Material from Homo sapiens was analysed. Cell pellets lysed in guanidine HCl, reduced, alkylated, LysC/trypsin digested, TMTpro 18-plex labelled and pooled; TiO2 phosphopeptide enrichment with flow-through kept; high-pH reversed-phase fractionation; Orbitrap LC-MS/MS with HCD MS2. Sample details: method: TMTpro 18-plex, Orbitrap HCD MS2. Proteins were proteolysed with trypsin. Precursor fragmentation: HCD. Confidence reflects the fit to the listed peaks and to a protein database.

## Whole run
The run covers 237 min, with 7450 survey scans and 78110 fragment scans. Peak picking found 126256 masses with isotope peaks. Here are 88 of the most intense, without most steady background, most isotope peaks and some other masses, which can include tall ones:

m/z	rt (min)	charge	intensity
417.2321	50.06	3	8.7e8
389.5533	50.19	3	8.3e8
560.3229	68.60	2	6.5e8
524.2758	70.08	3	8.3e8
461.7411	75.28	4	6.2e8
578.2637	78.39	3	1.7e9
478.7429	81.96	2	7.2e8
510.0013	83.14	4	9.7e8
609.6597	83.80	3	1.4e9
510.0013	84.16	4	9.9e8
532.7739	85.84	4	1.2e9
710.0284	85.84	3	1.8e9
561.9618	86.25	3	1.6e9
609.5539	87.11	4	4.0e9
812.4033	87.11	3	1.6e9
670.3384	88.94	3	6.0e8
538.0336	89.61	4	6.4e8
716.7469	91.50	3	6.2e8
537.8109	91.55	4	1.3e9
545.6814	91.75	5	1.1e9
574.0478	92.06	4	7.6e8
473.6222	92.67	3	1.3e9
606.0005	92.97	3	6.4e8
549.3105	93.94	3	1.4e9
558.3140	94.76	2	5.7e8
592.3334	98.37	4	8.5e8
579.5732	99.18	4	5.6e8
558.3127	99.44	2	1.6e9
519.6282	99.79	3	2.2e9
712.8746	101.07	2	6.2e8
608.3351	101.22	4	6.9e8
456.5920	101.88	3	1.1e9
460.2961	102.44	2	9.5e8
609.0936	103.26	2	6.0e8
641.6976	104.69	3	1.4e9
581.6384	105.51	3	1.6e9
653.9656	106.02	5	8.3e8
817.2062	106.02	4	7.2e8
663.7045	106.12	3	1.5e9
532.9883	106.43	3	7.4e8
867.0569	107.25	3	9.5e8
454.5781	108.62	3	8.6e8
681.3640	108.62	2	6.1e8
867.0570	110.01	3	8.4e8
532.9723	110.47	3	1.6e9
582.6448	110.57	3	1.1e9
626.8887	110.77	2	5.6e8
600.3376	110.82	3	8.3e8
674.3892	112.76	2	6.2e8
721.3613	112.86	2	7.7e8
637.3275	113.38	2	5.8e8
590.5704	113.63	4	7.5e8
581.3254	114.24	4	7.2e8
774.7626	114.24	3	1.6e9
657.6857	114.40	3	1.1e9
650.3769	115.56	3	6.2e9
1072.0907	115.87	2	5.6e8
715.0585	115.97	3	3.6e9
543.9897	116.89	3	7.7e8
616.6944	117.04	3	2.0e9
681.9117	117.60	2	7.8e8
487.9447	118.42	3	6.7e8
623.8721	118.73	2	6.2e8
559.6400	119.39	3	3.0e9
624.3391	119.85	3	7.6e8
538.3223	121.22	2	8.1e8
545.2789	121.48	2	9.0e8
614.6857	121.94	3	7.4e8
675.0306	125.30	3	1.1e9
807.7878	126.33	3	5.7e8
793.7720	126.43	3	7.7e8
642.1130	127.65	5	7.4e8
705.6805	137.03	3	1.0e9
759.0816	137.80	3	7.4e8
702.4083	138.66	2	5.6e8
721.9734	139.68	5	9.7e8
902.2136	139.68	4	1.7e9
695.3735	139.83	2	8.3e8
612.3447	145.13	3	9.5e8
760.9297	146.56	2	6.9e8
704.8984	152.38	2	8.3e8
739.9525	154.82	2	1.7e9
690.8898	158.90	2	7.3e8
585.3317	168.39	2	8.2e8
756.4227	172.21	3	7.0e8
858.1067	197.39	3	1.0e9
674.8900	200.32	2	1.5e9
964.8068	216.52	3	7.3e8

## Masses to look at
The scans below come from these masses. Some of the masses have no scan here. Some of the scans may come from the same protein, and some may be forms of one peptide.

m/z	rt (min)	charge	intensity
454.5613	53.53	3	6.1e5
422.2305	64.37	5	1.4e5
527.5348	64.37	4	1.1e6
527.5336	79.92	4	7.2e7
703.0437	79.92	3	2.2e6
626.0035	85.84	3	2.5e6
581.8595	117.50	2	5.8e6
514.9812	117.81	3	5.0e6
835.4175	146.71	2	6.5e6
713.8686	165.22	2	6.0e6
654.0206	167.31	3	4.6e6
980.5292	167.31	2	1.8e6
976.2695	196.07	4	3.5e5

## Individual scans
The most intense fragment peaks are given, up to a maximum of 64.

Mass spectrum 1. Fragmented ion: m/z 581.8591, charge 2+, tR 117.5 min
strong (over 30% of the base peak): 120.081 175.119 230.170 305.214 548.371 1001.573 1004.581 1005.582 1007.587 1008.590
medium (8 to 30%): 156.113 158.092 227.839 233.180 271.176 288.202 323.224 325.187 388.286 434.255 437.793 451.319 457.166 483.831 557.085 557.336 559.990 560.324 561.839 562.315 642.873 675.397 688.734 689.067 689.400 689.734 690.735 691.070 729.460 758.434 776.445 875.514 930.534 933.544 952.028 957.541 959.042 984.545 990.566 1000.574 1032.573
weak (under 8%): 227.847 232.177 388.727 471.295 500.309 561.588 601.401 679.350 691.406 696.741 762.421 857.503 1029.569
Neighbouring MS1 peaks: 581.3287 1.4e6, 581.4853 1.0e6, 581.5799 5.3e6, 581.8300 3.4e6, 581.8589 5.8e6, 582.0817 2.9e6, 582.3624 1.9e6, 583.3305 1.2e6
Peak labels:
175.12  y1+ +R
288.20  y2+ +I
601.40  y5+ +LTV
729.46  y6+ +Q
434.26  b1+ +[+304.2071]-E
562.32  b2+ +Q
675.40  b3+ +L
776.45  b4+ +T
875.51  b5+ +V
158.09  y1-NH3+
271.18  y2-NH3+
471.30  y4-NH3+
758.43  b4-H2O+
857.50  b5-H2O+
305.21  whole tag
Ranked matches:
1. [+304.2071]-EQLTVIR: confident, 98%
From: Cadherin-3 (CDH3, P22223)

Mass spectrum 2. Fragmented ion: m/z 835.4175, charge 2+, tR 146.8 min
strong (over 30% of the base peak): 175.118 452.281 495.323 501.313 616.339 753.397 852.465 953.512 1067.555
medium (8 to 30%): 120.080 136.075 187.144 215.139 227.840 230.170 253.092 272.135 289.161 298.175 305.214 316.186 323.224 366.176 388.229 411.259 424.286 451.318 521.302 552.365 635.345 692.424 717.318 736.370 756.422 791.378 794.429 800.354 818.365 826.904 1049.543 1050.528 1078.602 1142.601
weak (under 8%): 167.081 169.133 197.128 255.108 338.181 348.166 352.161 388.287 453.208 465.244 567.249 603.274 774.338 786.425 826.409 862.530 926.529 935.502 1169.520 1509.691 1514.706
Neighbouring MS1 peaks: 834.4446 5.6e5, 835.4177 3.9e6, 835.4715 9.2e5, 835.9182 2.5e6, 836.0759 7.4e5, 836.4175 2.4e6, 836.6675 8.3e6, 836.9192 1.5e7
Peak labels:
175.12  y1+ +R
289.16  y2+ +N
388.23  y3+ +V
501.31  y4+ +I
616.34  y5+ +D
753.40  y6+ +H
852.47  y7+ +V
953.51  y8+ +T
1067.56  y9+ +N
452.28  b1+ +[+304.2071]-F
603.27  b2+ +C[+47.9847]
717.32  b3+ +N
818.37  b4+ +T
1169.52  b7+ +VHD
272.14  y2-NH3+
736.37  y6-NH3+
935.50  y8-H2O+
1049.54  y9-H2O+
1050.53  y9-NH3+
800.35  b4-H2O+
424.29  a1+
826.41  parent-H2O++
826.90  parent-NH3++
253.09  HD internal
338.18  TVH internal
352.16  VHD internal
366.18  HDI internal
453.21  TVHD internal
465.24  VHDI internal
120.08  immonium F
305.21  whole tag
Ranked matches:
1. [+304.2071]-FC[+47.9847]NTVHDIVNR: fairly confident, 90%
From: Cleavage and polyadenylation specificity factor subunit 3 (CPSF3, Q9UKF6)

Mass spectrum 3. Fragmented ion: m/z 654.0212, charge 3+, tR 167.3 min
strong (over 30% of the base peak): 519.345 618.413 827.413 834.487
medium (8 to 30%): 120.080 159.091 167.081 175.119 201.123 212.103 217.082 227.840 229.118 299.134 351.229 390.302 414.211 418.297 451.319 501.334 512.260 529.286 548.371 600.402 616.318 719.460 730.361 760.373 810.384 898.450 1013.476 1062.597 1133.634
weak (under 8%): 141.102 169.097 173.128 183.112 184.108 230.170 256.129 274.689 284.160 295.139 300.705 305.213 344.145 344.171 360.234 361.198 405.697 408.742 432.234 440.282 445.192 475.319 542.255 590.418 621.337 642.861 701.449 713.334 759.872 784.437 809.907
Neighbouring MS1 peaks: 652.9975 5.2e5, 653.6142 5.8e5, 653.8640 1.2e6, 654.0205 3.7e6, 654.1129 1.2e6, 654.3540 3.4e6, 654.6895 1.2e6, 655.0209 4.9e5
Peak labels:
175.12  y1+ +R
361.20  y2+ +W
432.23  y3+ +A
529.29  y4+ +P
616.32  y5+ +S
730.36  y6+ +N
827.41  y7+ +P
414.21  y7++
898.45  y8+ +A
1013.48  y9+ +D
418.30  b1+ +[+304.2071]-L
519.35  b2+ +T
618.41  b3+ +V
719.46  b4+ +T
834.49  b5+ +D
1062.60  b7+ +LD
1133.63  b8+ +A
344.17  y2-NH3+
512.26  y4-NH3+
713.33  y6-NH3+
810.38  y7-NH3+
405.70  y7-NH3++
501.33  b2-H2O+
600.40  b3-H2O+
701.45  b4-H2O+
390.30  a1+
590.42  a3+
141.10  AP-CO internal
169.10  AP internal
173.13  TV-CO internal
183.11  TV-H2O internal
184.11  PN-CO internal
201.12  TV internal
212.10  PN internal
217.08  TD internal
229.12  DL internal
256.13  SPA internal
299.13  PNS internal
344.15  DLD internal
445.19  TDLD internal
159.09  immonium W
305.21  whole tag
Ranked matches:
1. [+304.2071]-LTVTDLDAPNSPAWR: confident, 99%
From: Cadherin-3 (CDH3, P22223)

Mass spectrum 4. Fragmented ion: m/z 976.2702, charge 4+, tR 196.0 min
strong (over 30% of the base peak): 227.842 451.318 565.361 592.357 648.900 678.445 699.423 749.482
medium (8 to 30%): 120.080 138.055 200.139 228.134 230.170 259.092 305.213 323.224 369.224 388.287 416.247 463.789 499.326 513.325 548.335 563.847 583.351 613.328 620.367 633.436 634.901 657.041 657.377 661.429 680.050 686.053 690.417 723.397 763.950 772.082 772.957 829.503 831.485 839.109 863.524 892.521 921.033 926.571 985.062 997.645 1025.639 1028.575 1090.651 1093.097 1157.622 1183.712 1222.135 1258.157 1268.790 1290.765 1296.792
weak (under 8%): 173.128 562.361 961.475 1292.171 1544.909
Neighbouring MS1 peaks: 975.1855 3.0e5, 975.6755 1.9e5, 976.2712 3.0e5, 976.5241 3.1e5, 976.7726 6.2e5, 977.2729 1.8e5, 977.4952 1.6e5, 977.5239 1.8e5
Peak labels:
451.32  y1+ +K[+304.2071]
565.36  y2+ +N
678.45  y3+ +I
749.48  y4+ +A
863.52  y5+ +N
1090.65  y7+ +NL
1290.77  y9+ +SI
562.36  b2+ +[+304.2071]-RT
661.43  b3+ +V
926.57  b6+ +PPA
463.79  b6++
1025.64  b7+ +V
513.33  b7++
563.85  b8++ +T
1183.71  b9+ +G
592.36  b9++
1296.79  b10+ +I
648.90  b10++
699.42  b11++ +T
1544.91  b12+ +F
772.96  b12++
829.50  b13++ +L
548.34  y2-NH3+
583.35  b9-H2O++
690.42  b11-H2O++
763.95  b12-H2O++
892.52  b15-H3PO4++
921.03  b16-H3PO4++
985.06  b17-H3PO4++
1028.58  b18-H3PO4++
1093.10  b19-H3PO4++
1157.62  b20-H3PO4++
1222.14  b21-H3PO4++
633.44  a3+
997.65  a7+
1268.79  a10+
200.14  IN-CO internal
228.13  IN internal
259.09  EE internal
120.08  immonium F
305.21  whole tag
Ranked matches:
1. [+304.2071]-RTVPPAVTGITFLS[+79.9663]GGQSEEEASINLNAINK[+304.2071]: confident, 98%
From: Fructose-bisphosphate aldolase A (ALDOA, P04075)

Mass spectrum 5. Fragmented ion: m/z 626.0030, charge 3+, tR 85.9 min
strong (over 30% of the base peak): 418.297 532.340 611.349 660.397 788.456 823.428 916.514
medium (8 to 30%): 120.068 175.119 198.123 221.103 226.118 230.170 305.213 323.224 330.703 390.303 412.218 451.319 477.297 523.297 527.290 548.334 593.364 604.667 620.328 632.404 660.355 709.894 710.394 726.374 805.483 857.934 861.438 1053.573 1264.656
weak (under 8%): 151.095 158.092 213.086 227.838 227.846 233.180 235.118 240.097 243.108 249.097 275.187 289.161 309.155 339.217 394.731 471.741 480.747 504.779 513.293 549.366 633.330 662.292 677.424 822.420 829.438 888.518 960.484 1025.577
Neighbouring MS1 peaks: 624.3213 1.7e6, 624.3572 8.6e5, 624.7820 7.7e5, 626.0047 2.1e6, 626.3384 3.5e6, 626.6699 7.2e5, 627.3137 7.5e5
Peak labels:
451.32  y1+ +K[+304.2071]
611.35  y2+ +C[+57.0215]
726.37  y3+ +D
823.43  y4+ +P
412.22  y4++
960.48  y5+ +H
480.75  y5++
418.30  b1+ +[+304.2071]-L
532.34  b2+ +N
660.40  b3+ +Q
788.46  b4+ +Q
916.51  b5+ +Q
1053.57  b6+ +H
527.29  b6++
633.33  b8++ +PD
471.74  y5-H2O++
390.30  a1+
632.40  a3+
888.52  a5+
1025.58  a6+
620.33  parent-NH3+++
213.09  PD internal
235.12  HP internal
243.11  NQ internal
305.21  whole tag
Ranked matches:
1. [+304.2071]-LNQQQHPDC[+57.0215]K[+304.2071]: confident, 99%
From: 28S rRNA (uridine-N(3))-methyltransferase (SPOUT1, Q5T280)

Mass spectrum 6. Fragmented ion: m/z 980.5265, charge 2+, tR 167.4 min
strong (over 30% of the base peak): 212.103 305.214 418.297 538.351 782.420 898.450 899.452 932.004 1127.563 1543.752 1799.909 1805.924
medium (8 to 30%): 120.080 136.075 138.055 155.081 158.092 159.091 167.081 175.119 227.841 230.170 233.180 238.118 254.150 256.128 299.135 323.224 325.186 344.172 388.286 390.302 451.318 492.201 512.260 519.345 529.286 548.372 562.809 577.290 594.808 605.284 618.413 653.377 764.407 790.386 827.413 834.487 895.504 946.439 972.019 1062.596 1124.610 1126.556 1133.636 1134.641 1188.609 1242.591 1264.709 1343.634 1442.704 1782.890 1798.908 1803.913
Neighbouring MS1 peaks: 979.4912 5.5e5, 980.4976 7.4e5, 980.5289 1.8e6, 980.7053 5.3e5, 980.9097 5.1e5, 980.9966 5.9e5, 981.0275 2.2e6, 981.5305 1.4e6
The same neutral mass as scan 3, in a different charge state and at about the same time. Recurring here: scan 3's b3+, b5+, b7+, b8+, y1+, y4+, y7+ and y8+.
Peak labels:
175.12  y1+ +R
529.29  y4+ +PAW
827.41  y7+ +PNS
898.45  y8+ +A
1126.56  y10+ +LD
418.30  b1+ +[+304.2071]-L
519.35  b2+ +T
618.41  b3+ +V
834.49  b5+ +TD
1062.60  b7+ +LD
1133.64  b8+ +A
158.09  y1-NH3+
344.17  y2-NH3+
512.26  y4-NH3+
390.30  a1+
972.02  parent-NH3++
238.12  SPA-H2O internal
256.13  SPA internal
299.14  PNS internal
159.09  immonium W
305.21  whole tag
1134.64  b8+ M+1
Ranked matches:
1. [+304.2071]-LTVTDLDAPNSPAWR: confident, 99%
From: Cadherin-3 (CDH3, P22223)

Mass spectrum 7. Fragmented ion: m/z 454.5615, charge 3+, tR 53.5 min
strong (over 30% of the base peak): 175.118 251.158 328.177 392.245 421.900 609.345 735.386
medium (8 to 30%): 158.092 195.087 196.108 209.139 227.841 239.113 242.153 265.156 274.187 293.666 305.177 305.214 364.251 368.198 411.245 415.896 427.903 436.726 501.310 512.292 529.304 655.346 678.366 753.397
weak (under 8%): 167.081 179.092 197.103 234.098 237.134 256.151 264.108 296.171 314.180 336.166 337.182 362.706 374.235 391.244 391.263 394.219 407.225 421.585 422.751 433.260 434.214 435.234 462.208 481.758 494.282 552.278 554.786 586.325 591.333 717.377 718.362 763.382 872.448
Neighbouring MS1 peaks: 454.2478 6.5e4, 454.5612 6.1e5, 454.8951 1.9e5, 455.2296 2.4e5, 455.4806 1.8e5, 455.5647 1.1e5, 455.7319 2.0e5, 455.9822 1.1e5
Peak labels:
175.12  y1+ +R
274.19  y2+ +V
411.25  y3+ +H
512.29  y4+ +T
609.35  y5+ +P
305.18  y5++
392.25  b1+ +[+304.2071]-S
529.30  b2+ +H
265.16  b2++
586.33  b3+ +G
293.67  b3++
158.09  y1-NH3+
394.22  y3-NH3+
494.28  y4-H2O+
591.33  y5-H2O+
296.17  y5-H2O++
678.37  y6-H3PO4+
735.39  y7-H3PO4+
368.20  y7-H3PO4++
872.45  y8-H3PO4+
436.73  y8-H3PO4++
256.15  b2-H2O++
655.35  b4-H3PO4+
328.18  b4-H3PO4++
364.25  a1+
501.31  a2+
421.90  parent-H3PO4+++
195.09  HG internal
209.14  HV-CO internal
237.13  HV internal
239.11  TH internal
336.17  PTH internal
435.23  PTHV internal
305.21  whole tag
Ranked matches:
1. [+304.2071]-SHGS[+79.9663]PTHVR: confident, 99%
From: Isoform 5 of Regulation of nuclear pre-mRNA domain-containing protein 2 (RPRD2, Q5VT52-5)

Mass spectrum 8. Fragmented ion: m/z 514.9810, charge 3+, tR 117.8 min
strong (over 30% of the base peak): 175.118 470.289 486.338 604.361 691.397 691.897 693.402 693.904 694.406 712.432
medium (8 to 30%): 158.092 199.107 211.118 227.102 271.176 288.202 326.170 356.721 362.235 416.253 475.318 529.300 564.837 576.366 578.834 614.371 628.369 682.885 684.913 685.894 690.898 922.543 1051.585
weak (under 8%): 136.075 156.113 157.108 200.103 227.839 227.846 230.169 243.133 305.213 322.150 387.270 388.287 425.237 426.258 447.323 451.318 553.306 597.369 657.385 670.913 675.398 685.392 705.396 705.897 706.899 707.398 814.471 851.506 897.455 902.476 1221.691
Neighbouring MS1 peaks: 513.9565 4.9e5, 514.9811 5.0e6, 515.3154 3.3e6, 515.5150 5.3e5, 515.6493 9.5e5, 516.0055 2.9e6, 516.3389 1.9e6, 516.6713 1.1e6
Peak labels:
175.12  y1+ +R
288.20  y2+ +L
387.27  y3+ +V
486.34  y4+ +V
712.43  y6+ +PE
356.72  y6++
470.29  y8++ +AR
362.24  b1+ +[+304.2071]-G
475.32  b2+ +L
604.36  b3+ +E
675.40  b4+ +A
416.25  b5++ +R
529.30  b7++ +PE
578.83  b8++ +V
628.37  b9++ +V
684.91  b10++ +L
157.11  y1-H2O+
158.09  y1-NH3+
271.18  y2-NH3+
597.37  y5-H2O+
851.51  y7-NH3+
426.26  y7-NH3++
922.54  y8-NH3+
1051.59  y9-NH3+
657.39  b4-H2O+
814.47  b5-NH3+
447.32  a2+
576.37  a3+
199.11  PE-CO internal
227.10  PE internal
243.13  LE internal
326.17  PEV internal
425.24  PEVV internal
305.21  whole tag
Ranked matches:
1. [+304.2071]-GLEARPEVVLR: confident, 99%
From: Cadherin-3 (CDH3, P22223)

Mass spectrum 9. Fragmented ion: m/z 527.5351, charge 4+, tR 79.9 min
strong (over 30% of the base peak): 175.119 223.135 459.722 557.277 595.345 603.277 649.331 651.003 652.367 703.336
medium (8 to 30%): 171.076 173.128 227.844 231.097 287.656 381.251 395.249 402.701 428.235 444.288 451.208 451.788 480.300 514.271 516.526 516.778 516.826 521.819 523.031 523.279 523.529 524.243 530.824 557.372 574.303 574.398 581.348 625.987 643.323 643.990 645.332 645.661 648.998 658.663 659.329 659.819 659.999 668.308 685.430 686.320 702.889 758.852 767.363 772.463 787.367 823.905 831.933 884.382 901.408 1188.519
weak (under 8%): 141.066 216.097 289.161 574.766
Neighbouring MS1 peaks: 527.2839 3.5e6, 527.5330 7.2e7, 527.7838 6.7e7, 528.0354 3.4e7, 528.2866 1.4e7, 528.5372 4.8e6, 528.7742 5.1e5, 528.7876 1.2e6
Peak labels:
175.12  y1+ +R
223.14  y3++ +NR
574.30  y4+ +E
287.66  y4++
402.70  y6++ +TE
459.72  y7++ +N
524.24  y8++ +E
574.77  y9++ +T
603.28  y10++ +G
659.82  y11++ +I
767.36  y13++ +QS
823.91  y14++ +L
574.40  b2+ +[+304.2071]-RL
395.25  b4++ +QS
451.79  b5++ +I
480.30  b6++ +G
530.82  b7++ +T
595.35  b8++ +E
652.37  b9++ +N
702.89  b10++ +T
831.93  b12++ +EE
428.24  y3-NH3+
557.28  y4-NH3+
686.32  y5-NH3+
787.37  y6-NH3+
901.41  y7-NH3+
451.21  y7-NH3++
1188.52  y10-NH3+
758.85  y13-NH3++
557.37  b2-NH3+
685.43  b3-NH3+
772.46  b4-NH3+
521.82  b7-H2O++
523.03  parent-H2O++++
523.28  parent-NH3++++
216.10  QS internal
231.10  TE internal
523.53  parent-NH3++++ M+1
Ranked matches:
1. [+304.2071]-RLQSIGTENTEENRR: confident, 99%
From: Fructose-bisphosphate aldolase A (ALDOA, P04075)

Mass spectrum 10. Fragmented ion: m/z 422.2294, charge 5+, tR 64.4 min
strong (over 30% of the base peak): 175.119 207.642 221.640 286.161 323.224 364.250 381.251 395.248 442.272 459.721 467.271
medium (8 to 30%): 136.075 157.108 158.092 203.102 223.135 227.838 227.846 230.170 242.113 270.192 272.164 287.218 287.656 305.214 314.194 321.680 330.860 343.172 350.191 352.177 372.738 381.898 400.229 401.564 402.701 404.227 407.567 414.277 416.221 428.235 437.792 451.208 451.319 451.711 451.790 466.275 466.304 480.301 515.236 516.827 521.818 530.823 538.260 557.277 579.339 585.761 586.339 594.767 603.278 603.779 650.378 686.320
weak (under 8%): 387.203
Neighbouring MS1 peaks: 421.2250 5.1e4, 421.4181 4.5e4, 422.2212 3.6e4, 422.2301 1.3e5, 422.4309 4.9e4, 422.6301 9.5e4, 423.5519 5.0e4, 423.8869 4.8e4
Same neutral mass as scan 9, at another charge, but 15 min earlier. The peaks in common include scan 9's b6++, b7++, y1+, y3++, y4++, y6++, y7++ and y10++.
Peak labels:
175.12  y1+ +R
223.14  y3++ +NR
287.66  y4++ +E
352.18  y5++ +E
402.70  y6++ +T
459.72  y7++ +N
603.28  y10++ +GTE
395.25  b4++
451.79  b5++ +I
480.30  b6++ +G
530.82  b7++ +T
157.11  y1-H2O+
158.09  y1-NH3+
314.19  y2-NH3+
428.24  y3-NH3+
557.28  y4-NH3+
686.32  y5-NH3+
343.17  y5-H2O++
451.21  y7-NH3++
515.24  y8-H2O++
594.77  y10-NH3++
521.82  b7-H2O++
586.34  b8-H2O++
305.21  whole tag
451.71  y7-NH3++ M+1
603.78  y10++ M+1
Ranked matches:
1. [+304.2071]-RLQSIGTENTEENRR: confident, 99%
From: Fructose-bisphosphate aldolase A (ALDOA, P04075)

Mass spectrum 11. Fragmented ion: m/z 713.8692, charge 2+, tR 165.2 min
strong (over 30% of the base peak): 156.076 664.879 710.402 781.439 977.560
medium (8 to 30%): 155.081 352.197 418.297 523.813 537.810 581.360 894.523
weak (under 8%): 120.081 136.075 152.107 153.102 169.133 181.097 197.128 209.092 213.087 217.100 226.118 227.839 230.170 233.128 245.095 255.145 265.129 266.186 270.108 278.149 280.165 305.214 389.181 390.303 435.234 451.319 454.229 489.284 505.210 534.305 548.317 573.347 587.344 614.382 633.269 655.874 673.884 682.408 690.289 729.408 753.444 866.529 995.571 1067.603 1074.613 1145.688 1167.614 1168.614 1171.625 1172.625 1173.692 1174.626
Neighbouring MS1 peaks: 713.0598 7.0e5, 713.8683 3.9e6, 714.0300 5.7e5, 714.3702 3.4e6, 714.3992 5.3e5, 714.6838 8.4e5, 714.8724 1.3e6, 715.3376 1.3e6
Peak labels:
156.08  y1+ +H
255.15  y2+ +V
352.20  y3+ +P
418.30  b1+ +[+304.2071]-L
581.36  b2+ +Y
710.40  b3+ +E
781.44  b4+ +A
894.52  b5+ +L
435.23  y4-H3PO4+
548.32  y5-H3PO4+
977.56  b6-H3PO4+
1074.61  b7-H3PO4+
1173.69  b8-H3PO4+
390.30  a1+
682.41  a3+
753.44  a4+
866.53  a5+
664.88  parent-H3PO4++
169.13  PV-CO internal
197.13  PV internal
136.08  immonium Y
305.21  whole tag
Ranked matches:
1. [+304.2071]-LYEALT[+79.9663]PVH: confident, 99%
From: Cleavage and polyadenylation specificity factor subunit 3 (CPSF3, Q9UKF6)

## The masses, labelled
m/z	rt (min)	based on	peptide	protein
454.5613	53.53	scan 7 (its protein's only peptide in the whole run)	[+304.2071]-SHGS[+79.9663]PTHVR	RPRD2 (rests on one peptide)
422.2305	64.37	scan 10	[+304.2071]-RLQSIGTENTEENRR	ALDOA
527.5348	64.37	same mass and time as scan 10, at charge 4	[+304.2071]-RLQSIGTENTEENRR	ALDOA
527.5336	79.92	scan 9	[+304.2071]-RLQSIGTENTEENRR	ALDOA
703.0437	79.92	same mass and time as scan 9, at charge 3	[+304.2071]-RLQSIGTENTEENRR	ALDOA
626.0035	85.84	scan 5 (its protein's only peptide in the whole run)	[+304.2071]-LNQQQHPDC[+57.0215]K[+304.2071]	SPOUT1 (rests on one peptide)
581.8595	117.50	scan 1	[+304.2071]-EQLTVIR	CDH3
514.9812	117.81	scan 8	[+304.2071]-GLEARPEVVLR	CDH3
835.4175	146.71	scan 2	[+304.2071]-FC[+47.9847]NTVHDIVNR	CPSF3
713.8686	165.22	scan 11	[+304.2071]-LYEALT[+79.9663]PVH	CPSF3
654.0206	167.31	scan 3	[+304.2071]-LTVTDLDAPNSPAWR	CDH3
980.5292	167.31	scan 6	[+304.2071]-LTVTDLDAPNSPAWR	CDH3
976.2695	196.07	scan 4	[+304.2071]-RTVPPAVTGITFLS[+79.9663]GGQSEEEASINLNAINK[+304.2071]	ALDOA

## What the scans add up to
- Scans 1, 3, 6 and 8: 3 peptides of Cadherin-3 (CDH3, P22223). These scans cover residues 349-363, 628-634 and 721-731 of its 829 residues.
- Scans 2 and 11: 2 peptides of Cleavage and polyadenylation specificity factor subunit 3 (CPSF3, Q9UKF6). These scans cover residues 222-232 and 676-684 of its 684 residues.
- Scans 4, 9 and 10: 2 peptides of Fructose-bisphosphate aldolase A (ALDOA, P04075). These scans cover residues 43-57 and 259-289 of its 364 residues.